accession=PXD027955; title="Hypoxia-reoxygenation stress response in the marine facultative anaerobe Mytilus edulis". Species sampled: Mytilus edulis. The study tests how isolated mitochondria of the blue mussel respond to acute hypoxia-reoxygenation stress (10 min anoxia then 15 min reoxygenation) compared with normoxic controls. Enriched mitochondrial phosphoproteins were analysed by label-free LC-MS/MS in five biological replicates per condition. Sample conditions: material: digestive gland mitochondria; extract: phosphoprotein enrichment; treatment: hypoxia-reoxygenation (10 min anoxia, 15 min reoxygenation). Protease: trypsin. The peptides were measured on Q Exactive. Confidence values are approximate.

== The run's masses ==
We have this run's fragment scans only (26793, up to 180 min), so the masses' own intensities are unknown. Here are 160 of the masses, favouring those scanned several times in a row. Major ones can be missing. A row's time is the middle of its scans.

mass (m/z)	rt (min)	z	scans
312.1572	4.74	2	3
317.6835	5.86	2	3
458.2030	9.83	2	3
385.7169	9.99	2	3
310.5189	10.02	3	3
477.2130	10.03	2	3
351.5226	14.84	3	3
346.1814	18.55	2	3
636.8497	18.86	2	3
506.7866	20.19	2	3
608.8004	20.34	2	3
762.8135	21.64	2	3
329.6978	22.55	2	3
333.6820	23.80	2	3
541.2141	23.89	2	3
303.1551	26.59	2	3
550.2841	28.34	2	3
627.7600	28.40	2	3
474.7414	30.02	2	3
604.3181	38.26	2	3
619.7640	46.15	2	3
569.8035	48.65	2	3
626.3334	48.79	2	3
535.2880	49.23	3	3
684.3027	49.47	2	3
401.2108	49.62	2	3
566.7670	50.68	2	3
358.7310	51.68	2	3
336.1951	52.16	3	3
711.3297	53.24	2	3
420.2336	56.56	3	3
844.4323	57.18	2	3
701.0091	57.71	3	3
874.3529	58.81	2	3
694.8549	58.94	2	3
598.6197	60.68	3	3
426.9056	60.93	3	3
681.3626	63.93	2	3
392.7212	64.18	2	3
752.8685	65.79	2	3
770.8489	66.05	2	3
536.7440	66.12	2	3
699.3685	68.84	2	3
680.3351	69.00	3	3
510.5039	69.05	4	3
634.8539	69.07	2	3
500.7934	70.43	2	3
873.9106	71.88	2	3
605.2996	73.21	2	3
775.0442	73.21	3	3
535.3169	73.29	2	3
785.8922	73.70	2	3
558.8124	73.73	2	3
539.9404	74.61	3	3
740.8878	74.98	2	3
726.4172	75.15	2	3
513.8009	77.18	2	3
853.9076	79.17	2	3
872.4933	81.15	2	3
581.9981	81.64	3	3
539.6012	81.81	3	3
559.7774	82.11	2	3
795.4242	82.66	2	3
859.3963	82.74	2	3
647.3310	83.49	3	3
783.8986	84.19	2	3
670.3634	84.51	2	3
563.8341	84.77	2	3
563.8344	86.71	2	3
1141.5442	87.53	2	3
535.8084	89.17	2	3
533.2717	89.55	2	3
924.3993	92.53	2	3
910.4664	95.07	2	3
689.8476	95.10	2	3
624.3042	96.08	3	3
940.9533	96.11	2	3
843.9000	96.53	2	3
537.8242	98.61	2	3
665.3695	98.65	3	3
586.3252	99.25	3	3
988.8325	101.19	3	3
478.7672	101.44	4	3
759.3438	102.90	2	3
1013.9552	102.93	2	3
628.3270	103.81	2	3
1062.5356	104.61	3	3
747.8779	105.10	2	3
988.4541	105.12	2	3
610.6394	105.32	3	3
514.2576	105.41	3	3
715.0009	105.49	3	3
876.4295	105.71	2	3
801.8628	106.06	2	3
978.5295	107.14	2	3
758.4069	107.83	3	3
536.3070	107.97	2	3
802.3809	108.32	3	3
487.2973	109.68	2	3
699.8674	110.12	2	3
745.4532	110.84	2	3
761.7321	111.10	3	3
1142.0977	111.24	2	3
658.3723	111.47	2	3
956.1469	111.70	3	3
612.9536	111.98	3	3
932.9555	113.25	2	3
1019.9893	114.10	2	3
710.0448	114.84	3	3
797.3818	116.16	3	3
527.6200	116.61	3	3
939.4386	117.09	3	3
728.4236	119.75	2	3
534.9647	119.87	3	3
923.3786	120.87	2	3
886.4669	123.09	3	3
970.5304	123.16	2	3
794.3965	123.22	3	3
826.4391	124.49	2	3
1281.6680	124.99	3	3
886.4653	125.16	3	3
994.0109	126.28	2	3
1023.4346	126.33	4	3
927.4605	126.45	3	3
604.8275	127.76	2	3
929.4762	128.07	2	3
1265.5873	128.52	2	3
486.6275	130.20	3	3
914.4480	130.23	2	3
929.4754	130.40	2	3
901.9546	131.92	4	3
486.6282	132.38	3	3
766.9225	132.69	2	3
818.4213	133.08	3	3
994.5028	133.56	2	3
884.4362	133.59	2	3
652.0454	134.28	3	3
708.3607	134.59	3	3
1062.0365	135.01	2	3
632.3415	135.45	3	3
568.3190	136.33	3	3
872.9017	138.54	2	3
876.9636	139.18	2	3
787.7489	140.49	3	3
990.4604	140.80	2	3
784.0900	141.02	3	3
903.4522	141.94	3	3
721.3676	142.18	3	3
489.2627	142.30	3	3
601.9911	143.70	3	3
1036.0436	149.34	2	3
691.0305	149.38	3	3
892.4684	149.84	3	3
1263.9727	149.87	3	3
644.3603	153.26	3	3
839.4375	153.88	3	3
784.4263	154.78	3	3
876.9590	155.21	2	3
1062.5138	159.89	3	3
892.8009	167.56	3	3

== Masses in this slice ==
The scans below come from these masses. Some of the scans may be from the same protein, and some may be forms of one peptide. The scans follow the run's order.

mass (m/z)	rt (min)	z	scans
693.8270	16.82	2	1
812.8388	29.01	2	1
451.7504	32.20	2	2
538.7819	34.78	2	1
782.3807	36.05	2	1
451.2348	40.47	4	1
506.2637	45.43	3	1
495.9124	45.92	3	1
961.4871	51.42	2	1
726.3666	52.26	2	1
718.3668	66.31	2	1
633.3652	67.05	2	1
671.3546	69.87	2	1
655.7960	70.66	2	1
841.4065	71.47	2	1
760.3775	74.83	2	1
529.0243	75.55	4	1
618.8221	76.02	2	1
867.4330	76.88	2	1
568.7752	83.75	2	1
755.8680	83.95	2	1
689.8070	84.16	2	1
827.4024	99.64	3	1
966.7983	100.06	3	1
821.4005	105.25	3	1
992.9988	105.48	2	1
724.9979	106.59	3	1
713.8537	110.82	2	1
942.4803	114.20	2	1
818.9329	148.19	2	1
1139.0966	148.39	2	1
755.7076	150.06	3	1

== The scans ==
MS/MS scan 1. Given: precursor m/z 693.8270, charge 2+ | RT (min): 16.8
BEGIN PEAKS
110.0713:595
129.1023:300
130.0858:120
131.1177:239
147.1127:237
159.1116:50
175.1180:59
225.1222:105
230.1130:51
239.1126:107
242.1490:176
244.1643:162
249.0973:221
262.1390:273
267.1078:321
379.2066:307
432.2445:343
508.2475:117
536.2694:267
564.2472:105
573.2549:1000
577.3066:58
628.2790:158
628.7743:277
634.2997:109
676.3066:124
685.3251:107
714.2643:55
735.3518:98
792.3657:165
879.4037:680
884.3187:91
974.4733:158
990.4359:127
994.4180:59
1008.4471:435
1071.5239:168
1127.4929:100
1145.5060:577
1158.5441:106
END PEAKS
Assigned peaks:
* 147.1127 = y1+
* 262.1390 = y2+
* 432.2445 = y4+
* 634.2997 = y6+
* 735.3518 = y7+
* 792.3657 = y8+
* 879.4037 = y9+
* 1008.4471 = y10+
* 1145.5060 = y11+
* 573.2549 = y11++
* 242.1490 = b2+
* 379.2066 = b3+
* 508.2475 = b4+
* 129.1023 = y1-H2O+
* 130.0858 = y1-NH3+
* 990.4359 = y10-H2O+
* 1127.4929 = y11-H2O+
* 564.2472 = y11-H2O++
* 628.2790 = y12-H2O++
* 628.7743 = y12-NH3++
* 225.1222 = b2-NH3+
* 994.4180 = b10-H2O+
* 239.1126 = int. HE-CO
* 249.0973 = int. HE-H2O
* 267.1078 = int. HE
* 110.0713 = imm(H)
Interpretation: IQHESGTSDGLDK, 0.99

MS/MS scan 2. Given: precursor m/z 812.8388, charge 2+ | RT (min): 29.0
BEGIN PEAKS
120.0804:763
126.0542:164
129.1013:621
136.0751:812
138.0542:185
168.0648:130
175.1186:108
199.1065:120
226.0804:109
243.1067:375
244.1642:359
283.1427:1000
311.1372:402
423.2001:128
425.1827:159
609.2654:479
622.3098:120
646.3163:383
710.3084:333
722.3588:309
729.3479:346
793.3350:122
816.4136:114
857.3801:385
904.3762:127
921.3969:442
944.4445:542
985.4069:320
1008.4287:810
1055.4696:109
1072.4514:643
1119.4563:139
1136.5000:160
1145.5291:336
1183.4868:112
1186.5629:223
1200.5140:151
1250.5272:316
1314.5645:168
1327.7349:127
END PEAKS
Assigned peaks:
* 175.1186 = y1+
* 423.2001 = y3+
* 609.2654 = y5+
* 710.3084 = y6+
* 985.4069 = y8+
* 1072.4514 = y9+
* 1200.5140 = y10+
* 1314.5645 = y11+
* 311.1372 = b2+
* 425.1827 = b3+
* 646.3163 = y6-CH4SO+
* 1136.5000 = y10-CH4SO+
* 1183.4868 = y10-NH3+
* 283.1427 = a2+
* 243.1067 = int. NQ
* 120.0804 = imm(F)
* 136.0751 = imm(Y)
Interpretation: FYNQSQM[Oxidation]TGEM[Oxidation]TR, 0.99

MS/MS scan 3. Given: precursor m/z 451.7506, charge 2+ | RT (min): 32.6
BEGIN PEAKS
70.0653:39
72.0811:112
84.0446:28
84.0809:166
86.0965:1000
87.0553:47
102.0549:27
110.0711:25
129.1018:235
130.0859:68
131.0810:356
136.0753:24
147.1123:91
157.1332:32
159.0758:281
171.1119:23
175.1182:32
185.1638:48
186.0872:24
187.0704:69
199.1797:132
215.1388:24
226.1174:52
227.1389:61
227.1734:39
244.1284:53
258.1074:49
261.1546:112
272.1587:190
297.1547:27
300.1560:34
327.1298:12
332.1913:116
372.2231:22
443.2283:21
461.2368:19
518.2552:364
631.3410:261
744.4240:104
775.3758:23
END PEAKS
Assigned peaks:
* 147.1123 = y1+
* 261.1546 = y2+
* 332.1913 = y3+
* 461.2368 = y4+
* 518.2552 = y5+
* 631.3410 = y6+
* 744.4240 = y7+
* 159.0758 = b2+
* 272.1587 = b3+
* 129.1018 = y1-H2O+
* 130.0859 = y1-NH3+
* 244.1284 = y2-NH3+
* 443.2283 = y4-H2O+
* 131.0810 = a2+
* 171.1119 = int. LG
* 186.0872 = int. AN
* 187.0704 = int. GE
* 199.1797 = int. LL-CO
* 227.1734 = int. LL
* 258.1074 = int. GEA
* 300.1560 = int. LGE
* 84.0446 = imm(E-H2O)
* 84.0809 = imm(K-NH3)
* 86.0965 = imm(L/I)
* 87.0553 = imm(N)
* 102.0549 = imm(E)
Interpretation: SALLGEANK, 0.99

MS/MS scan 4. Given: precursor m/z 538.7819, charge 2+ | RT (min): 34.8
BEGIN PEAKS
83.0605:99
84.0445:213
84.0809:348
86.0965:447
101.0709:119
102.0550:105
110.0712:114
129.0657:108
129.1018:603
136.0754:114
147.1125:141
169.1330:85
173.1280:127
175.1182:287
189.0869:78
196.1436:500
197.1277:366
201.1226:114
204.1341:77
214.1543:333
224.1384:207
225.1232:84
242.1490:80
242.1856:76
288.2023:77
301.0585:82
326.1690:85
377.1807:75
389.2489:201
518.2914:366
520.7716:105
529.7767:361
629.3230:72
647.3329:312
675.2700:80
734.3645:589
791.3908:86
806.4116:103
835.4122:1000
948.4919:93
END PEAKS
Assigned peaks:
* 175.1182 = y1+
* 288.2023 = y2+
* 389.2489 = y3+
* 518.2914 = y4+
* 647.3329 = y5+
* 734.3645 = y6+
* 835.4122 = y7+
* 948.4919 = y8+
* 242.1490 = b2+
* 629.3230 = y5-H2O+
* 224.1384 = b2-H2O+
* 225.1232 = b2-NH3+
* 326.1690 = b3-NH3+
* 101.0709 = a1+
* 214.1543 = a2+
* 529.7767 = parent-H2O++
* 189.0869 = int. TS
* 84.0445 = imm(E-H2O)
* 86.0965 = imm(L/I)
* 102.0550 = imm(E)
Interpretation: QLTSEETIR, 0.99

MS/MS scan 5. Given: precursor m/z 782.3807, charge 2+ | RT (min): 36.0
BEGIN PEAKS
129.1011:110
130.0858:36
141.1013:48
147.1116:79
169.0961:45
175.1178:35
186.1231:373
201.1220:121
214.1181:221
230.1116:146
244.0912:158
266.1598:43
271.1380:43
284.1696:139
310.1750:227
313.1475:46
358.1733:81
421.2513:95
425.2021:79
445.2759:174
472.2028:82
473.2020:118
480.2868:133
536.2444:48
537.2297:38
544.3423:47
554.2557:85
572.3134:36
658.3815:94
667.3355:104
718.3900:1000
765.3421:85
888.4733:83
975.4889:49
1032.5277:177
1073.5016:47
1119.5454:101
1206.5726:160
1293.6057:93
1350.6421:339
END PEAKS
Assigned peaks:
* 147.1116 = y1+
* 445.2759 = y4+
* 544.3423 = y5+
* 658.3815 = y6+
* 888.4733 = y8+
* 975.4889 = y9+
* 1032.5277 = y10+
* 1119.5454 = y11+
* 1206.5726 = y12+
* 1293.6057 = y13+
* 1350.6421 = y14+
* 214.1181 = b2+
* 271.1380 = b3+
* 358.1733 = b4+
* 129.1011 = y1-H2O+
* 130.0858 = y1-NH3+
* 186.1231 = a2+
* 244.0912 = int. EN
Interpretation: NVGSSSGSTENVGQLK, 0.99

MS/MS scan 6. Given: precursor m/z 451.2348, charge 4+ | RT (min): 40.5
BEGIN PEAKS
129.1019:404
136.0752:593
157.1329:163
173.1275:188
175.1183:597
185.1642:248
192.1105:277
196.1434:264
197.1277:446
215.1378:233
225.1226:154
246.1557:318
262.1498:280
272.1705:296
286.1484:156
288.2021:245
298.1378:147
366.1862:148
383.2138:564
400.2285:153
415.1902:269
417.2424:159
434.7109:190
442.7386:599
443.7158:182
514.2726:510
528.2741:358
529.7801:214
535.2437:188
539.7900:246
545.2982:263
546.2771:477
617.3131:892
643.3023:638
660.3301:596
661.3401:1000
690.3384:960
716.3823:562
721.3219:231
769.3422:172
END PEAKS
Assigned peaks:
* 175.1183 = y1+
* 246.1557 = y2+
* 383.2138 = y3+
* 192.1105 = y3++
* 546.2771 = y4+
* 617.3131 = y5+
* 716.3823 = y6+
* 286.1484 = b2+
* 415.1902 = b3+
* 528.2741 = b4+
* 643.3023 = b5+
* 443.7158 = b7++
* 366.1862 = y3-NH3+
* 434.7109 = b7-H2O++
* 136.0752 = imm(Y)
Interpretation: EREIDKDTVVAYHAR, 0.99

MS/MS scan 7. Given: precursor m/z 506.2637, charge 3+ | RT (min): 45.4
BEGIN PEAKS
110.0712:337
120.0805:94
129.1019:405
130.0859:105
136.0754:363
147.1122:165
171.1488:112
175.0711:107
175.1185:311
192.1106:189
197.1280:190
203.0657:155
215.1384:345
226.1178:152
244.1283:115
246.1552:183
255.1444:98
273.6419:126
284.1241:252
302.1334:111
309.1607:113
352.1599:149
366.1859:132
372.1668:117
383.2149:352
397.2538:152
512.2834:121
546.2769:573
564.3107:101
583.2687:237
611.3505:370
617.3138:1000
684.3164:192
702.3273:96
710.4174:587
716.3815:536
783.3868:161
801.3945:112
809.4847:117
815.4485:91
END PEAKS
Relative to scan 6, the neutral mass is about 285.14 Da lighter. The peaks in common include that scan's y1+, y2+, y3+, y3++, y4+, y5+ and y6+.
Assigned peaks:
* 175.1185 = y1+
* 246.1552 = y2+
* 383.2149 = y3+
* 192.1106 = y3++
* 546.2769 = y4+
* 273.6419 = y4++
* 617.3138 = y5+
* 309.1607 = y5++
* 716.3815 = y6+
* 815.4485 = y7+
* 702.3273 = b6+
* 801.3945 = b7+
* 366.1859 = y3-NH3+
* 583.2687 = b5-H2O+
* 684.3164 = b6-H2O+
* 783.3868 = b7-H2O+
* 215.1384 = a2+
* 244.1283 = int. DK
* 372.1668 = int. AYH
* 110.0712 = imm(H)
* 136.0754 = imm(Y)
Interpretation: EIDKDTVVAYHAR, 0.99

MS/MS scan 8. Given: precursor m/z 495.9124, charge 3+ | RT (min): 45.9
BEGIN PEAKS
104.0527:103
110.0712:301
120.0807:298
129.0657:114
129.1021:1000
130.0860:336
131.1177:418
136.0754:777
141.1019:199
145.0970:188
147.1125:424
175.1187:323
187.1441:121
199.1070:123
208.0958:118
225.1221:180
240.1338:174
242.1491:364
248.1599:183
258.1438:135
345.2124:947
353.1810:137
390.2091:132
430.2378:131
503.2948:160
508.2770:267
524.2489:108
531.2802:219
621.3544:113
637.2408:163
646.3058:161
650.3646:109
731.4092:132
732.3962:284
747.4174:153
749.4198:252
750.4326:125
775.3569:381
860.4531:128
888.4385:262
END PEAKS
Assigned peaks:
* 175.1187 = y1+
* 531.2802 = y4+
* 646.3058 = y5+
* 775.3569 = y6+
* 888.4385 = y7+
* 141.1019 = a2+
Interpretation: PAGDEKIEDLNER, 0.90

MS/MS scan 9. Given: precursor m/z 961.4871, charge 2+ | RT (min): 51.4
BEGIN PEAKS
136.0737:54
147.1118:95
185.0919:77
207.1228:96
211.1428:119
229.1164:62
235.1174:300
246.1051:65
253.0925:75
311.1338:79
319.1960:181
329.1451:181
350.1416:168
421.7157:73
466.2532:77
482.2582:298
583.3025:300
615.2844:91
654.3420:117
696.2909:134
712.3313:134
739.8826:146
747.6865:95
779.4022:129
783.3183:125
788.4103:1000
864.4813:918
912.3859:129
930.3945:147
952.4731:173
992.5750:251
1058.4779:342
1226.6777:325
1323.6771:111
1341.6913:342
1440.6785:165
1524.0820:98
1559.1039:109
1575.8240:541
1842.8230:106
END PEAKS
Assigned peaks:
* 147.1118 = y1+
* 319.1960 = y3+
* 482.2582 = y4+
* 583.3025 = y5+
* 654.3420 = y6+
* 864.4813 = y8+
* 992.5750 = y9+
* 1226.6777 = y11+
* 1341.6913 = y12+
* 739.8826 = y13++
* 1575.8240 = y14+
* 788.4103 = y14++
* 246.1051 = b3+
* 696.2909 = b7+
* 783.3183 = b8+
* 930.3945 = b9+
* 1058.4779 = b10+
* 1440.6785 = b14+
* 1323.6771 = y12-H2O+
* 779.4022 = y14-H2O++
* 329.1451 = b4-H2O+
* 912.3859 = b9-H2O+
* 712.3313 = b14-NH3++
* 952.4731 = parent-H2O++
* 207.1228 = int. PH-CO
* 211.1428 = int. PL
* 235.1174 = int. PH
* 253.0925 = int. HD
* 350.1416 = int. PHD
* 136.0737 = imm(Y)
Interpretation: SGTTPHDSFKPLATYTAK, 0.99

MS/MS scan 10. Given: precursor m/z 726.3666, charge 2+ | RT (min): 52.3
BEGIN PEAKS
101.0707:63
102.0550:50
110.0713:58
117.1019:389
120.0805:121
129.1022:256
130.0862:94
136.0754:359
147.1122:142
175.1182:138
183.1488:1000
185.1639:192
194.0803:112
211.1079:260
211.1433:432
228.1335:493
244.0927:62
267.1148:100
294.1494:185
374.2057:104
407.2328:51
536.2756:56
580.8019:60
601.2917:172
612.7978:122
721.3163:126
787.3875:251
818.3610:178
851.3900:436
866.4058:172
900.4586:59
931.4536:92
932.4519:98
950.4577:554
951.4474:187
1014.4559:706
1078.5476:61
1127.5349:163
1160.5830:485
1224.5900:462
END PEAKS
Assigned peaks:
* 147.1122 = y1+
* 294.1494 = y2+
* 407.2328 = y3+
* 536.2756 = y4+
* 851.3900 = y8+
* 1014.4559 = y9+
* 1127.5349 = y10+
* 1224.5900 = y11+
* 612.7978 = y11++
* 228.1335 = b2+
* 129.1022 = y1-H2O+
* 130.0862 = y1-NH3+
* 787.3875 = y8-CH4SO+
* 950.4577 = y9-CH4SO+
* 580.8019 = y11-CH4SO++
* 211.1079 = b2-NH3+
* 374.2057 = int. PIY
* 101.0707 = imm(Q)
* 102.0550 = imm(E)
* 136.0754 = imm(Y)
Interpretation: VQPIYGGSNEIM[Oxidation]K, 0.99

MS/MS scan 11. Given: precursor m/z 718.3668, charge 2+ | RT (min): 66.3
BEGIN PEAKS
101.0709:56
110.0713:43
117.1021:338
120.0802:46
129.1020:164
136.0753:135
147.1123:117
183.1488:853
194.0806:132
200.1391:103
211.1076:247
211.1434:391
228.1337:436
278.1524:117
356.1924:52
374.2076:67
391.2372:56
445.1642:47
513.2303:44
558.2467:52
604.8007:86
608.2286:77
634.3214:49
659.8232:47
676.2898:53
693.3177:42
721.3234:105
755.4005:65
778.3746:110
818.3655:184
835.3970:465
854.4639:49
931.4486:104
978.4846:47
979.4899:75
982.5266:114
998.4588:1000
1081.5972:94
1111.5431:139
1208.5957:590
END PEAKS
Compared with scan 10, this peptide measures about 16.00 Da lighter. Shared peaks include scan 10's b2+ and y1+. Shifted by that mass: that scan's y2+ to 278.1524, y3+ to 391.2372, y8+ to 835.3970, y9+ to 998.4588, y10+ to 1111.5431.
Assigned peaks:
* 147.1123 = y1+
* 278.1524 = y2+
* 391.2372 = y3+
* 634.3214 = y5+
* 778.3746 = y7+
* 835.3970 = y8+
* 998.4588 = y9+
* 1111.5431 = y10+
* 1208.5957 = y11+
* 604.8007 = y11++
* 228.1337 = b2+
* 129.1020 = y1-H2O+
* 374.2076 = y3-NH3+
* 818.3655 = y8-NH3+
* 659.8232 = y12-H2O++
* 211.1076 = b2-NH3+
* 200.1391 = a2+
* 183.1488 = int. PI-CO
* 211.1434 = int. PI
* 101.0709 = imm(Q)
* 136.0753 = imm(Y)
Interpretation: VQPIYGGSNEIMK, 0.99

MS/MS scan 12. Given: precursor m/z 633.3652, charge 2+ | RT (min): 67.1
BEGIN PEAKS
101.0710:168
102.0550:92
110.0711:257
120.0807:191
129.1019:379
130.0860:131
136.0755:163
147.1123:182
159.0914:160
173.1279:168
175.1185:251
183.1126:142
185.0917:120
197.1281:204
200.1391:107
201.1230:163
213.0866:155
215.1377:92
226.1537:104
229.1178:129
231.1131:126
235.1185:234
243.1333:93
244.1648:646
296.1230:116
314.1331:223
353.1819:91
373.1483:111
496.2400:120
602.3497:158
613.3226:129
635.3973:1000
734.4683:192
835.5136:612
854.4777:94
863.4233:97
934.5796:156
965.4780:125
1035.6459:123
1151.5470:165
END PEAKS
Assigned peaks:
* 175.1185 = y1+
* 635.3973 = y5+
* 734.4683 = y6+
* 835.5136 = y7+
* 934.5796 = y8+
* 213.0866 = b2-H2O+
* 314.1331 = b3-H2O+
* 613.3226 = b6-H2O+
* 102.0550 = a1+
* 173.1279 = int. TV-CO
* 183.1126 = int. TV-H2O
* 197.1281 = int. VP
* 201.1230 = int. TV
* 235.1185 = int. PH
* 110.0711 = imm(H)
Interpretation: ETTVTVPHLIR, 0.99

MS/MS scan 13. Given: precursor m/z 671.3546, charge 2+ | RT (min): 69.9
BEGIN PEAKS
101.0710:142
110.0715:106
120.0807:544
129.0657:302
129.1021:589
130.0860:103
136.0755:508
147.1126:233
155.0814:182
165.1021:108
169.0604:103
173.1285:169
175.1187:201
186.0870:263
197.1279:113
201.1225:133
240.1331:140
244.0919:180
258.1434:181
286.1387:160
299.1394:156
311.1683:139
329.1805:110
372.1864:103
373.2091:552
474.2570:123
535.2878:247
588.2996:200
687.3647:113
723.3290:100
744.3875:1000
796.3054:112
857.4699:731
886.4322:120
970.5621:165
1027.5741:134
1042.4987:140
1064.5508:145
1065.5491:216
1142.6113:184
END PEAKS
Assigned peaks:
* 147.1126 = y1+
* 373.2091 = y3+
* 474.2570 = y4+
* 588.2996 = y5+
* 687.3647 = y6+
* 744.3875 = y7+
* 857.4699 = y8+
* 970.5621 = y9+
* 1027.5741 = y10+
* 1142.6113 = y11+
* 129.0657 = b2+
* 129.1021 = y1-H2O+
* 130.0860 = y1-NH3+
* 258.1434 = y2-H2O+
* 101.0710 = a2+
* 244.0919 = int. GAN[Deamidated]
* 286.1387 = int. N[Deamidated]GL
* 372.1864 = int. GVNT
Interpretation: AGAN[Deamidated]GLLGVNTPEK, 0.99

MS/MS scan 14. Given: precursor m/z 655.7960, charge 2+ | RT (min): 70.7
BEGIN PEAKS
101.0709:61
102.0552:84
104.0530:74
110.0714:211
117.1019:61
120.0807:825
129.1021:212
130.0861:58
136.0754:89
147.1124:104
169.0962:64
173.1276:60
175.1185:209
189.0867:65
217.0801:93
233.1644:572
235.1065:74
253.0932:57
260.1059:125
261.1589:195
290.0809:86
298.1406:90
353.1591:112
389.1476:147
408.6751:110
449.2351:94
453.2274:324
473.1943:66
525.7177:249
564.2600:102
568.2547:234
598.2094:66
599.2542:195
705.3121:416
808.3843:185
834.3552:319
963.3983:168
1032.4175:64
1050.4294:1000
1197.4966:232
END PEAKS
Assigned peaks:
* 175.1185 = y1+
* 453.2274 = y3+
* 568.2547 = y4+
* 705.3121 = y5+
* 353.1591 = y5++
* 834.3552 = y6+
* 963.3983 = y7+
* 1050.4294 = y8+
* 525.7177 = y8++
* 1197.4966 = y9+
* 599.2542 = y9++
* 261.1589 = b2+
* 408.6751 = y6-H2O++
* 473.1943 = y7-H2O++
* 1032.4175 = y8-H2O+
* 233.1644 = a2+
* 189.0867 = int. SE-CO
* 217.0801 = int. SE
* 235.1065 = int. FS
* 253.0932 = int. HD
* 102.0552 = imm(E)
* 104.0530 = imm(M)
* 110.0714 = imm(H)
* 120.0807 = imm(F)
Interpretation: IFSEEHDMFR, 0.99

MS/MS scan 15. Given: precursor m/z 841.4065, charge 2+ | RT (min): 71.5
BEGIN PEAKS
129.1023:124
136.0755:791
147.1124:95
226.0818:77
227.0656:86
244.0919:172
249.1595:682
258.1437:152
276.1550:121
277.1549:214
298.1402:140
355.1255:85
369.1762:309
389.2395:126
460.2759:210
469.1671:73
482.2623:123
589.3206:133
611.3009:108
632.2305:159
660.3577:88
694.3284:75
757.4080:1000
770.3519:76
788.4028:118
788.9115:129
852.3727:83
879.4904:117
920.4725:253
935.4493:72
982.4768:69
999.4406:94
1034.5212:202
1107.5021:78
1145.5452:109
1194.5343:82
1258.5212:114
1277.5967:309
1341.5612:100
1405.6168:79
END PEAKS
Assigned peaks:
* 147.1124 = y1+
* 276.1550 = y2+
* 389.2395 = y3+
* 460.2759 = y4+
* 589.3206 = y5+
* 660.3577 = y6+
* 757.4080 = y7+
* 920.4725 = y8+
* 1034.5212 = y9+
* 1277.5967 = y11+
* 277.1549 = b2+
* 129.1023 = y1-H2O+
* 258.1437 = y2-H2O+
* 1145.5452 = y10-NH3+
* 694.3284 = y12-H2O++
* 249.1595 = a2+
* 244.0919 = int. QD
* 298.1402 = int. PAE
* 369.1762 = int. PAEA
* 482.2623 = int. PAEAI
* 611.3009 = int. PAEAIE
* 136.0755 = imm(Y)
Interpretation: YLQDQNYPAEAIEK, 0.99

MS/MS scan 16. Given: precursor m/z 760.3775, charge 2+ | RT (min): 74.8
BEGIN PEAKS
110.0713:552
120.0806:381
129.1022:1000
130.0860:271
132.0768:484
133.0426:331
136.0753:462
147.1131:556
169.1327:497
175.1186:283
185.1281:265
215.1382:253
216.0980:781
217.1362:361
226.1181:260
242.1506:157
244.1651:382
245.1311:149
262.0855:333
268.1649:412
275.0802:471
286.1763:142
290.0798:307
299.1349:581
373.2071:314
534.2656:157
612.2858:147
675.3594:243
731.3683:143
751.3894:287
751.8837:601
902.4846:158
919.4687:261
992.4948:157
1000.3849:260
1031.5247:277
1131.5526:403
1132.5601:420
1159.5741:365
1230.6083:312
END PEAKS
Assigned peaks:
* 147.1131 = y1+
* 373.2071 = y3+
* 1131.5526 = y9+
* 216.0980 = b2+
* 731.3683 = b7+
* 129.1022 = y1-H2O+
* 130.0860 = y1-NH3+
* 299.1349 = b3-H2O+
* 268.1649 = int. APV
* 110.0713 = imm(H)
* 120.0806 = imm(F)
* 1132.5601 = y9+ isotope
Interpretation: TNTAPVFMHFPEK as its M+1 isotope, 0.65

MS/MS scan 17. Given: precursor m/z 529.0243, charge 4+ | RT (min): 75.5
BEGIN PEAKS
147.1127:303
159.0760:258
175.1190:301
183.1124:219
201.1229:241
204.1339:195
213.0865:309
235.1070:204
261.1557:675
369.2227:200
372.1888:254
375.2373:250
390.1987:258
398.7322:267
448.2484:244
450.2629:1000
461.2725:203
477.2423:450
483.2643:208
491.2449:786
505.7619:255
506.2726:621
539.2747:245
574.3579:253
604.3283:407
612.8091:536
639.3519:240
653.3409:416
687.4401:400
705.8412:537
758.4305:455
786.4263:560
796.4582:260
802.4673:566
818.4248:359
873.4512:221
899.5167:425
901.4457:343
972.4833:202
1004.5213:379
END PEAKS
Assigned peaks:
* 147.1127 = y1+
* 204.1339 = y2+
* 261.1557 = y3+
* 390.1987 = y4+
* 491.2449 = y5+
* 604.3283 = y6+
* 818.4248 = y8+
* 1004.5213 = y10+
* 972.4833 = b9+
* 705.8412 = b13++
* 372.1888 = y4-H2O+
* 159.0760 = a2+
Interpretation: ADFANRPSIHSVDVLTEGGK, 0.99

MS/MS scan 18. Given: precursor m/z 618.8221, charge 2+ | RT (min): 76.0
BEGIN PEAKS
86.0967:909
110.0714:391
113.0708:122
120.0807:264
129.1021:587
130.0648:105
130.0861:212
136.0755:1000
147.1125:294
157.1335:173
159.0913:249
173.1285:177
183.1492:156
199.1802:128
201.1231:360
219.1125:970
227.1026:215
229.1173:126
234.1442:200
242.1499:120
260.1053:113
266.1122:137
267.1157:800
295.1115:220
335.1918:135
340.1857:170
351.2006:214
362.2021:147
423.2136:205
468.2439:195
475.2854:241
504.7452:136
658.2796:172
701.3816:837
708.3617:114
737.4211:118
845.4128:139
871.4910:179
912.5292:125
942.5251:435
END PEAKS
Assigned peaks:
* 147.1125 = y1+
* 234.1442 = y2+
* 362.2021 = y3+
* 475.2854 = y4+
* 701.3816 = y6+
* 871.4910 = y8+
* 942.5251 = y9+
* 295.1115 = b2+
* 129.1021 = y1-H2O+
* 130.0861 = y1-NH3+
* 267.1157 = a2+
* 227.1026 = int. PE
* 242.1499 = int. IQ
* 260.1053 = int. MAG
* 340.1857 = int. LPE
* 468.2439 = int. PEIQ
* 86.0967 = imm(L/I)
* 136.0755 = imm(Y)
Interpretation: YMAGLPEIQSK, 0.90

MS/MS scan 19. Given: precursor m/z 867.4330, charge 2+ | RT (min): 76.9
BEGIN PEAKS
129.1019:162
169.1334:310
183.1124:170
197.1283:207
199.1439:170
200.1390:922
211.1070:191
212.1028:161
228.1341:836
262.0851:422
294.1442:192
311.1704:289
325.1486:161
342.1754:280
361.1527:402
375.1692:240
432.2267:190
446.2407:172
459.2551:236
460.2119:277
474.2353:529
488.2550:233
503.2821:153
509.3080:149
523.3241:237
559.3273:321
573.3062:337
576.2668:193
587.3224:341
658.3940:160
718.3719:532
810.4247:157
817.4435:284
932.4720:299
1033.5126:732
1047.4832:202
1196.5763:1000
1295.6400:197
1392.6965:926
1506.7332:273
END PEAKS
Assigned peaks:
* 503.2821 = y4+
* 718.3719 = y6+
* 817.4435 = y7+
* 932.4720 = y8+
* 1033.5126 = y9+
* 1196.5763 = y10+
* 1295.6400 = y11+
* 1392.6965 = y12+
* 1506.7332 = y13+
* 810.4247 = y14++
* 228.1341 = b2+
* 342.1754 = b3+
* 129.1019 = y1-H2O+
* 211.1070 = b2-NH3+
* 325.1486 = b3-NH3+
* 200.1390 = a2+
* 169.1334 = int. PV-CO
* 197.1283 = int. PV
* 212.1028 = int. NP
* 311.1704 = int. NPV
* 474.2353 = int. NPVY
* 576.2668 = int. PVYTD
Interpretation: NINPVYTDVSQEVQK, 0.90

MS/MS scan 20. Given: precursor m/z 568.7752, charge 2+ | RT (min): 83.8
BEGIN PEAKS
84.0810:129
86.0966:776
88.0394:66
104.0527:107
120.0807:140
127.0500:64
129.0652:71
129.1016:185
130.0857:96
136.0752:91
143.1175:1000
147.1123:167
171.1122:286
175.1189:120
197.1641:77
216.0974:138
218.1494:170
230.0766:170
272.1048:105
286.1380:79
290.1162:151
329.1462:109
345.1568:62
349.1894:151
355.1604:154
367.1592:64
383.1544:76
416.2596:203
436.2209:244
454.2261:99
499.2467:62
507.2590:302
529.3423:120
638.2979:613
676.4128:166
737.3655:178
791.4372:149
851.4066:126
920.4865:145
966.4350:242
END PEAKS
Assigned peaks:
* 147.1123 = y1+
* 218.1494 = y2+
* 349.1894 = y3+
* 436.2209 = y4+
* 507.2590 = y5+
* 638.2979 = y6+
* 737.3655 = y7+
* 851.4066 = y8+
* 966.4350 = y9+
* 171.1122 = b2+
* 286.1380 = b3+
* 499.2467 = b5+
* 129.1016 = y1-H2O+
* 130.0857 = y1-NH3+
* 383.1544 = b4-NH3+
* 143.1175 = a2+
* 230.0766 = int. DN
* 272.1048 = int. MAS-H2O
* 290.1162 = int. MAS
* 329.1462 = int. DNV
* 345.1568 = int. NVM
* 84.0810 = imm(K-NH3)
* 86.0966 = imm(L/I)
* 88.0394 = imm(D)
* 104.0527 = imm(M)
Interpretation: GLDNVMASMAK, 0.99

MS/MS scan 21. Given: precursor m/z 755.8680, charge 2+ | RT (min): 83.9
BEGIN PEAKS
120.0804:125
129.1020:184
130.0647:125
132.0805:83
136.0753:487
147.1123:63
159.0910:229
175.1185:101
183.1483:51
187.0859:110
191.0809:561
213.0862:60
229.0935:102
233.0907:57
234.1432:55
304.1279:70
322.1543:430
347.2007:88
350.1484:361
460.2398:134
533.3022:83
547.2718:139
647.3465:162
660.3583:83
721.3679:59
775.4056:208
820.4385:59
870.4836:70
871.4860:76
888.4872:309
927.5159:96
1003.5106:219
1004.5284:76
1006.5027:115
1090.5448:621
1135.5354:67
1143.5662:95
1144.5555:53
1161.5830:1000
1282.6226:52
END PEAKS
Assigned peaks:
* 175.1185 = y1+
* 347.2007 = y3+
* 533.3022 = y5+
* 647.3465 = y6+
* 775.4056 = y7+
* 888.4872 = y8+
* 1003.5106 = y9+
* 1090.5448 = y10+
* 1161.5830 = y11+
* 350.1484 = b2+
* 870.4836 = y8-H2O+
* 1143.5662 = y11-H2O+
* 1144.5555 = y11-NH3+
* 322.1543 = a2+
* 136.0753 = imm(Y)
* 159.0910 = imm(W)
* 871.4860 = y8-H2O+ isotope
Interpretation: YWASDLQNSVATR, 0.99

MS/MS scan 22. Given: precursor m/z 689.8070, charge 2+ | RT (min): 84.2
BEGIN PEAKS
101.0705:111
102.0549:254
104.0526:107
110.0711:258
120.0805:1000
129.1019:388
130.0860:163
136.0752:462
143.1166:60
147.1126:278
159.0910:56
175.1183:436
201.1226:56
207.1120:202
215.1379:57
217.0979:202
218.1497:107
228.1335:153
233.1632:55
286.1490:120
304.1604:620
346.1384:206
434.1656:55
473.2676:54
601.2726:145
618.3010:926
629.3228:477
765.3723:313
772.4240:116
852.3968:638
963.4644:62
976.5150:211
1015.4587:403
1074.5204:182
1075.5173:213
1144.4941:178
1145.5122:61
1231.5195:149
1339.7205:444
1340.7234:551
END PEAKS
Assigned peaks:
* 175.1183 = y1+
* 618.3010 = y5+
* 765.3723 = y6+
* 852.3968 = y7+
* 1015.4587 = y8+
* 1144.4941 = y9+
* 1231.5195 = y10+
* 286.1490 = y2-NH3+
* 601.2726 = y5-NH3+
* 217.0979 = b2-H2O+
* 346.1384 = b3-H2O+
* 207.1120 = a2+
* 101.0705 = imm(Q)
* 102.0549 = imm(E)
* 104.0526 = imm(M)
* 120.0805 = imm(F)
* 136.0752 = imm(Y)
Interpretation: FSEYSFPSMQR, 0.99

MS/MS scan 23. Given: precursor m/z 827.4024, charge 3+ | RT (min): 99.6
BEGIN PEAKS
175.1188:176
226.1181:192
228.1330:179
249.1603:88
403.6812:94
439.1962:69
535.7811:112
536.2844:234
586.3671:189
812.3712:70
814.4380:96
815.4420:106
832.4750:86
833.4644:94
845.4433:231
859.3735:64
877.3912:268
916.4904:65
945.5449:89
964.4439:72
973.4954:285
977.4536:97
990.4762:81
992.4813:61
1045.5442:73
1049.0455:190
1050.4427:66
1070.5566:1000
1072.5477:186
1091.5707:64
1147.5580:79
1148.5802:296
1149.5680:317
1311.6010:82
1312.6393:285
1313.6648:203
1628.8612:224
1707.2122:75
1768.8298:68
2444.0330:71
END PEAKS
Assigned peaks:
* 175.1188 = y1+
* 586.3671 = y5+
* 845.4433 = y8+
* 916.4904 = y9+
* 973.4954 = y10+
* 1070.5566 = y11+
* 535.7811 = y11++
* 877.3912 = b9+
* 990.4762 = b10+
* 859.3735 = b9-H2O+
* 226.1181 = int. PGA
* 228.1330 = int. VAG
* 536.2844 = y11++ isotope
Interpretation: M[Oxidation]VAGTC[Carbamidomethyl]IGAIAMSEPGAGSDLQGIR as its M+2 isotope, 0.90

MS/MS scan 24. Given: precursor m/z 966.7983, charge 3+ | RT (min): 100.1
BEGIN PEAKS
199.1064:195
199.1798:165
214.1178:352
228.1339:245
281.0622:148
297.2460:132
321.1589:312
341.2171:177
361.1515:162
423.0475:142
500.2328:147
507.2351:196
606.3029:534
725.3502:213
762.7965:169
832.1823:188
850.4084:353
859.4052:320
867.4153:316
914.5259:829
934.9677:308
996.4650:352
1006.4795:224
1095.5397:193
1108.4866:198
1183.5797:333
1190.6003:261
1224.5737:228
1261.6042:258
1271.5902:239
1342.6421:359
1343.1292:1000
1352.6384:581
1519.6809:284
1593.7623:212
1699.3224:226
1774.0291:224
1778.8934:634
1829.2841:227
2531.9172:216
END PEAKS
Assigned peaks:
* 867.4153 = y7+
* 996.4650 = y8+
* 1095.5397 = y9+
* 1224.5737 = y10+
* 1352.6384 = y11+
* 1778.8934 = y15+
* 1183.5797 = y21++
* 1342.6421 = y25++
* 214.1178 = b2+
* 850.4084 = y7-NH3+
* 1261.6042 = y23-H2O++
Interpretation: NVGSSSGSTENVGQLKQEVEAYEELSR as its M+1 isotope, 0.90

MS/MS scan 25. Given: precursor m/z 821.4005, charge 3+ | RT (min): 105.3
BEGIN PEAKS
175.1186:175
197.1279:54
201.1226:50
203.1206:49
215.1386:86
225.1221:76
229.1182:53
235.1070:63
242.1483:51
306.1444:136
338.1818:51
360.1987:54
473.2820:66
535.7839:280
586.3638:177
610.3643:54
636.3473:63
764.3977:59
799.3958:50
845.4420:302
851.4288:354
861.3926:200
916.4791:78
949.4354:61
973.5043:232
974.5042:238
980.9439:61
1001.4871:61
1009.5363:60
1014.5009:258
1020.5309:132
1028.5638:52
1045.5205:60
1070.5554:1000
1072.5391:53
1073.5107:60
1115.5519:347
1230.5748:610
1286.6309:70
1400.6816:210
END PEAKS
Assigned peaks:
* 175.1186 = y1+
* 473.2820 = y4+
* 586.3638 = y5+
* 845.4420 = y8+
* 916.4791 = y9+
* 973.5043 = y10+
* 1070.5554 = y11+
* 535.7839 = y11++
* 1286.6309 = y13+
* 861.3926 = b9+
* 1045.5205 = b11+
* 203.1206 = a2+
* 201.1226 = int. DL-CO
* 229.1182 = int. DL
* 242.1483 = int. LQ
* 974.5042 = y10+ isotope
Interpretation: MVAGTC[Carbamidomethyl]IGAIAMSEPGAGSDLQGIR, 0.90

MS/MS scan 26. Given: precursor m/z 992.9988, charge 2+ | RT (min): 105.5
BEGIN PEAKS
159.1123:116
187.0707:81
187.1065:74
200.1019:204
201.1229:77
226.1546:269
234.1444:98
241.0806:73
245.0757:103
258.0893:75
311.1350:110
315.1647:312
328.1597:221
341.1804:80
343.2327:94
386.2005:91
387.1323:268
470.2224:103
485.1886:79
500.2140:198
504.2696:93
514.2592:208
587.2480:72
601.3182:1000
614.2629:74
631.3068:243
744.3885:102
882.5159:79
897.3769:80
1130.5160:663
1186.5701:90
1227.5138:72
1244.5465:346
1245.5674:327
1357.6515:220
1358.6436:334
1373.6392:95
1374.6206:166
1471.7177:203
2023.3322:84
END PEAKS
Assigned peaks:
* 234.1444 = y2+
* 631.3068 = y5+
* 744.3885 = y6+
* 1130.5160 = y9+
* 1244.5465 = y10+
* 1357.6515 = y11+
* 187.1065 = b2+
* 315.1647 = b3+
* 386.2005 = b4+
* 514.2592 = b5+
* 1227.5138 = y10-NH3+
* 614.2629 = y10-NH3++
* 159.1123 = a2+
* 328.1597 = int. QAQ
* 387.1323 = int. PC[Carbamidomethyl]E
* 500.2140 = int. PC[Carbamidomethyl]EI
* 587.2480 = int. PC[Carbamidomethyl]EIS
* 1358.6436 = y11+ isotope
Interpretation: SVQAQILNPC[Carbamidomethyl]EISFYSK as its M+1 isotope, 0.99

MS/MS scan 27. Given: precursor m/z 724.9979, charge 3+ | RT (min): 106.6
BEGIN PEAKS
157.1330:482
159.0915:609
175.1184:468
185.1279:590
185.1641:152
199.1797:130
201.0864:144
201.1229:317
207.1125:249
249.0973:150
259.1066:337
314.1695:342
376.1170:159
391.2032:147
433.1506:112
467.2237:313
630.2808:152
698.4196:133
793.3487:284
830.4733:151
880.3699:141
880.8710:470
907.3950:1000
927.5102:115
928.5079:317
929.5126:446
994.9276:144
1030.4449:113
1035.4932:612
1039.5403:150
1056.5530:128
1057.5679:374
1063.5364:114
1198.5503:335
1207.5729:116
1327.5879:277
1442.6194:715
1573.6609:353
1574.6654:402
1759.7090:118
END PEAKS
Assigned peaks: none
Interpretation: unassigned

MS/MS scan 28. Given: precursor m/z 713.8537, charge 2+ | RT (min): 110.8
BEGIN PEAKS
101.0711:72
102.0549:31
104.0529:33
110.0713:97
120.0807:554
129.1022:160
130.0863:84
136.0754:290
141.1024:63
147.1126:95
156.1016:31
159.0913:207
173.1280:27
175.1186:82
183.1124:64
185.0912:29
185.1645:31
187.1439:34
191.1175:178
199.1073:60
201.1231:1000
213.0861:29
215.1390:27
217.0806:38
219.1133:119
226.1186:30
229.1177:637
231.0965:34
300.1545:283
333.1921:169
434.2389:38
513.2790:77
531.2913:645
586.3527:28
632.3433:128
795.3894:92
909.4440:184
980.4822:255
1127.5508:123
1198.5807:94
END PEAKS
Assigned peaks:
* 147.1126 = y1+
* 333.1921 = y2+
* 434.2389 = y3+
* 531.2913 = y4+
* 632.3433 = y5+
* 909.4440 = y7+
* 980.4822 = y8+
* 1127.5508 = y9+
* 1198.5807 = y10+
* 229.1177 = b2+
* 300.1545 = b3+
* 129.1022 = y1-H2O+
* 130.0863 = y1-NH3+
* 513.2790 = y4-H2O+
* 201.1231 = a2+
* 191.1175 = int. AF-CO
* 199.1073 = int. TP
* 219.1133 = int. AF
* 120.0807 = imm(F)
* 136.0754 = imm(Y)
* 159.0913 = imm(W)
Interpretation: DIAFANYTPTWK, 0.99

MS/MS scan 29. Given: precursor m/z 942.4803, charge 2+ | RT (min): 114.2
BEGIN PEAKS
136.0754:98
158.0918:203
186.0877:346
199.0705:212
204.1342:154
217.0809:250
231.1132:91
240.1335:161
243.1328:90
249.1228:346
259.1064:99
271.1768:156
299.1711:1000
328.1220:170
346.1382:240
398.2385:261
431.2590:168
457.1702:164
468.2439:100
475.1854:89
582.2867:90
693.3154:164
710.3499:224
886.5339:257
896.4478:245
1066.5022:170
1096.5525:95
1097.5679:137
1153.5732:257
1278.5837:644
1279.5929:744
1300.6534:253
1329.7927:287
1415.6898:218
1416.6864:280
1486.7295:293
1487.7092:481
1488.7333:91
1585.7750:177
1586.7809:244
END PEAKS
Assigned peaks:
* 468.2439 = y4+
* 582.2867 = y5+
* 710.3499 = y6+
* 896.4478 = y8+
* 1096.5525 = y10+
* 1153.5732 = y11+
* 1300.6534 = y12+
* 1415.6898 = y13+
* 1486.7295 = y14+
* 1585.7750 = y15+
* 186.0877 = b2+
* 299.1711 = b3+
* 398.2385 = b4+
* 1416.6864 = b14+
* 693.3154 = y6-NH3+
* 158.0918 = a2+
* 271.1768 = a3+
* 1586.7809 = y15+ isotope
Interpretation: NALVADFGSLSVQNSFSK, 0.99

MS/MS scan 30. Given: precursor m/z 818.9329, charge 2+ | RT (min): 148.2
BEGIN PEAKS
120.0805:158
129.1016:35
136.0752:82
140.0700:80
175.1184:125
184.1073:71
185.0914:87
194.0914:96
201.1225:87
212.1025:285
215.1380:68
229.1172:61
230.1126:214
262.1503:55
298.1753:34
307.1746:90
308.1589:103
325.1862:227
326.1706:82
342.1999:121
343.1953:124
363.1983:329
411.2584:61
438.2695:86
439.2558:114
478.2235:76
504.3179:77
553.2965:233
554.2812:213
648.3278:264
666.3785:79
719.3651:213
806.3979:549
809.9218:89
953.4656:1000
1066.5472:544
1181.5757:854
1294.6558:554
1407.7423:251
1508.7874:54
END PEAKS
Assigned peaks:
* 175.1184 = y1+
* 262.1503 = y2+
* 363.1983 = y3+
* 478.2235 = y4+
* 648.3278 = y6+
* 719.3651 = y7+
* 806.3979 = y8+
* 953.4656 = y9+
* 1066.5472 = y10+
* 1181.5757 = y11+
* 1294.6558 = y12+
* 1407.7423 = y13+
* 1508.7874 = y14+
* 230.1126 = b2+
* 343.1953 = b3+
* 212.1025 = b2-H2O+
* 325.1862 = b3-H2O+
* 326.1706 = b3-NH3+
* 438.2695 = b4-H2O+
* 439.2558 = b4-NH3+
* 553.2965 = b5-H2O+
* 554.2812 = b5-NH3+
* 666.3785 = b6-H2O+
* 809.9218 = parent-H2O++
* 201.1225 = int. LD-CO
* 215.1380 = int. TI
* 229.1172 = int. LD
* 342.1999 = int. ILD
* 120.0805 = imm(F)
Interpretation: QTILDIFSAGIDTSR, 0.99

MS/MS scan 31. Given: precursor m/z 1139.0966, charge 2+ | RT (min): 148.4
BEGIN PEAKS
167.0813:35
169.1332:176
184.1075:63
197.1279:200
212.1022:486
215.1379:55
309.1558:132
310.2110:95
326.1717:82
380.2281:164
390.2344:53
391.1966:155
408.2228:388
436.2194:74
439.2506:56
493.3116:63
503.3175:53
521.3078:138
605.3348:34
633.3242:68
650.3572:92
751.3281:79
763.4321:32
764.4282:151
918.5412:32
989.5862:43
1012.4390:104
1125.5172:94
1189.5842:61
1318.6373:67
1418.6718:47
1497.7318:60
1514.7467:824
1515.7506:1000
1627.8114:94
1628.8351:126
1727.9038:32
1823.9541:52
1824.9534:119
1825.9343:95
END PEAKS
Assigned peaks:
* 390.2344 = y4+
* 503.3175 = y5+
* 764.4282 = y7+
* 1189.5842 = y10+
* 1318.6373 = y11+
* 1514.7467 = y13+
* 1823.9541 = y16+
* 763.4321 = b7+
* 1627.8114 = b14+
* 1497.7318 = y13-NH3+
* 436.2194 = b4-H2O+
* 633.3242 = b6-NH3+
* 215.1379 = a2+
* 309.1558 = int. PNP
* 310.2110 = int. PVI
* 326.1717 = int. PVE
* 408.2228 = int. PNPV
* 439.2506 = int. IPVE
* 521.3078 = int. PNPVI
* 751.3281 = int. PVEFYD
* 1515.7506 = y13+ isotope
Interpretation: ELPNPVIPVEFYDNFITAAK, 0.90

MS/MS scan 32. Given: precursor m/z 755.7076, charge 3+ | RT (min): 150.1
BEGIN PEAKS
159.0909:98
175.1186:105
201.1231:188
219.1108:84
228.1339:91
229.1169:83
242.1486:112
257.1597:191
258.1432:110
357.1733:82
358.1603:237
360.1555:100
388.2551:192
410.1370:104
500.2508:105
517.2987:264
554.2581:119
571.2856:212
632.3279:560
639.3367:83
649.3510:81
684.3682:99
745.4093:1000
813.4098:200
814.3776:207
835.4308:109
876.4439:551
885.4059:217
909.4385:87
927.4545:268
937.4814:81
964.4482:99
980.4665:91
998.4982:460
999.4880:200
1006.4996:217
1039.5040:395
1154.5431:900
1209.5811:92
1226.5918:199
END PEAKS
Assigned peaks:
* 388.2551 = y3+
* 517.2987 = y4+
* 632.3279 = y5+
* 745.4093 = y6+
* 876.4439 = y7+
* 1039.5040 = y8+
* 1154.5431 = y9+
* 242.1486 = b3+
* 571.2856 = b6+
* 684.3682 = b7+
* 813.4098 = b8+
* 927.4545 = b9+
* 998.4982 = b10+
* 1226.5918 = b12+
* 257.1597 = y2-H2O+
* 258.1432 = y2-NH3+
* 554.2581 = b6-NH3+
* 909.4385 = b9-H2O+
* 980.4665 = b10-H2O+
* 1209.5811 = b12-NH3+
* 201.1231 = int. ID-CO
* 228.1339 = int. NL
* 229.1169 = int. ID
* 358.1603 = int. LDE
* 410.1370 = int. DYM
Interpretation: IAGSQNLENAIDYMLDELQK, 0.99

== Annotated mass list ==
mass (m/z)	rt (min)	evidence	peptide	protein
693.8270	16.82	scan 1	IQHESGTSDGLDK	PIK3R1_2_3 (A0A8S3S046)
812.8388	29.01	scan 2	FYNQSQM[Oxidation]TGEM[Oxidation]TR	VPS13A_C (A0A8S3SSJ1)
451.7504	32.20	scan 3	SALLGEANK	Long-chain specific acyl-CoA dehydrogenase, mitochondrial (A0A8S3TNH9)
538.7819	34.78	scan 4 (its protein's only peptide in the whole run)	QLTSEETIR	Lysosomal dipeptide transporter MFSD1 (A0A8S3VDZ9) (rests on one peptide)
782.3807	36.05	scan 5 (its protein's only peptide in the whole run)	NVGSSSGSTENVGQLK	GPR89 (A0A8S3TD72) (rests on one peptide)
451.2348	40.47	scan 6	EREIDKDTVVAYHAR	Uncharacterized protein (A0A8S3RHM0)
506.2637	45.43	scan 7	EIDKDTVVAYHAR	Uncharacterized protein (A0A8S3RHM0)
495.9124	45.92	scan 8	PAGDEKIEDLNER	Translation initiation factor eIF2B subunit beta (A0A8S3UGC6)
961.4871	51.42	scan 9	SGTTPHDSFKPLATYTAK	Uncharacterized protein (A0A8S3RHM0)
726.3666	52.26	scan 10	VQPIYGGSNEIM[Oxidation]K	Long-chain specific acyl-CoA dehydrogenase, mitochondrial (A0A8S3TNH9)
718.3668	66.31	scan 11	VQPIYGGSNEIMK	Long-chain specific acyl-CoA dehydrogenase, mitochondrial (A0A8S3TNH9)
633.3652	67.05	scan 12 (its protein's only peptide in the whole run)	ETTVTVPHLIR	Uncharacterized protein (A0A8S3UHQ3) (rests on one peptide)
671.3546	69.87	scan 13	AGAN[Deamidated]GLLGVNTPEK	Long-chain specific acyl-CoA dehydrogenase, mitochondrial (A0A8S3TNH9)
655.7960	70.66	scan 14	IFSEEHDMFR	Long-chain specific acyl-CoA dehydrogenase, mitochondrial (A0A8S3TNH9)
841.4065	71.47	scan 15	YLQDQNYPAEAIEK	PIK3R1_2_3 (A0A8S3S046)
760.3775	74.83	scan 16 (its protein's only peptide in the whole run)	TNTAPVFMHFPEK as its M+1 isotope (uncertain)	OST3 (A0A8S3TX74), if the peptide is right (rests on one peptide)
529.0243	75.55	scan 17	ADFANRPSIHSVDVLTEGGK	Steroid 21-hydroxylase (A0A8S3THV2)
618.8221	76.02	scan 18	YMAGLPEIQSK	Steroid 21-hydroxylase (A0A8S3THV2)
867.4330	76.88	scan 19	NINPVYTDVSQEVQK	PIK3R1_2_3 (A0A8S3S046)
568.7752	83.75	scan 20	GLDNVMASMAK	Long-chain specific acyl-CoA dehydrogenase, mitochondrial (A0A8S3TNH9)
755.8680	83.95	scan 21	YWASDLQNSVATR	Long-chain specific acyl-CoA dehydrogenase, mitochondrial (A0A8S3TNH9)
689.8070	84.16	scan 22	FSEYSFPSMQR	PIK3R1_2_3 (A0A8S3S046)
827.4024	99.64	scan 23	M[Oxidation]VAGTC[Carbamidomethyl]IGAIAMSEPGAGSDLQGIR as its M+2 isotope	Long-chain specific acyl-CoA dehydrogenase, mitochondrial (A0A8S3TNH9)
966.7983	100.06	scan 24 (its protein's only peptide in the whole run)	NVGSSSGSTENVGQLKQEVEAYEELSR as its M+1 isotope	GPR89 (A0A8S3TD72) (rests on one peptide)
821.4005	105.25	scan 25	MVAGTC[Carbamidomethyl]IGAIAMSEPGAGSDLQGIR	Long-chain specific acyl-CoA dehydrogenase, mitochondrial (A0A8S3TNH9)
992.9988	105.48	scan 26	SVQAQILNPC[Carbamidomethyl]EISFYSK as its M+1 isotope	VPS13A_C (A0A8S3SSJ1)
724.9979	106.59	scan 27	unassigned	-
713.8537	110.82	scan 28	DIAFANYTPTWK	Steroid 21-hydroxylase (A0A8S3THV2)
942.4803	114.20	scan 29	NALVADFGSLSVQNSFSK	VPS13A_C (A0A8S3SSJ1)
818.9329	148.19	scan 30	QTILDIFSAGIDTSR	Steroid 21-hydroxylase (A0A8S3THV2)
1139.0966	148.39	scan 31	ELPNPVIPVEFYDNFITAAK	PIK3R1_2_3 (A0A8S3S046)
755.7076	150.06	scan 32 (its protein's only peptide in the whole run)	IAGSQNLENAIDYMLDELQK	Carboxypeptidase Q (A0A8S3V5R3) (rests on one peptide)

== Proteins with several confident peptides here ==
- Scans 1, 15, 19, 22 and 31: 5 peptides of PIK3R1_2_3 (MEDL_24458, A0A8S3S046). These scans cover residues 1990-2000, 2142-2161, 2197-2209, 2385-2399 and 2526-2539 of its 2672 residues.
- Scans 2, 26 and 29: 3 peptides of VPS13A_C (MEDL_35130, A0A8S3SSJ1). These scans cover residues 592-609, 991-1007 and 2180-2192 of its 2539 residues.
- Scans 3, 10, 11, 13, 14, 20, 21, 23 and 25: 7 peptides of Long-chain specific acyl-CoA dehydrogenase, mitochondrial (MEDL_44626, A0A8S3TNH9). These scans cover residues 59-68, 100-113, 168-192, 278-286, 366-389 and 414-426 of its 436 residues.
- Scans 5 and 24: 2 peptides of GPR89 (MEDL_41809, A0A8S3TD72). These scans cover residues 591-617 of its 1044 residues.
- Scans 6, 7 and 9: 3 peptides of Uncharacterized protein (MEDL_20850, A0A8S3RHM0). These scans cover residues 5-19 and 141-158 of its 385 residues.
- Scans 17, 18, 28 and 30: 4 peptides of Steroid 21-hydroxylase (MEDL_43517, A0A8S3THV2). These scans cover residues 352-383, 552-566 and 575-585 of its 756 residues.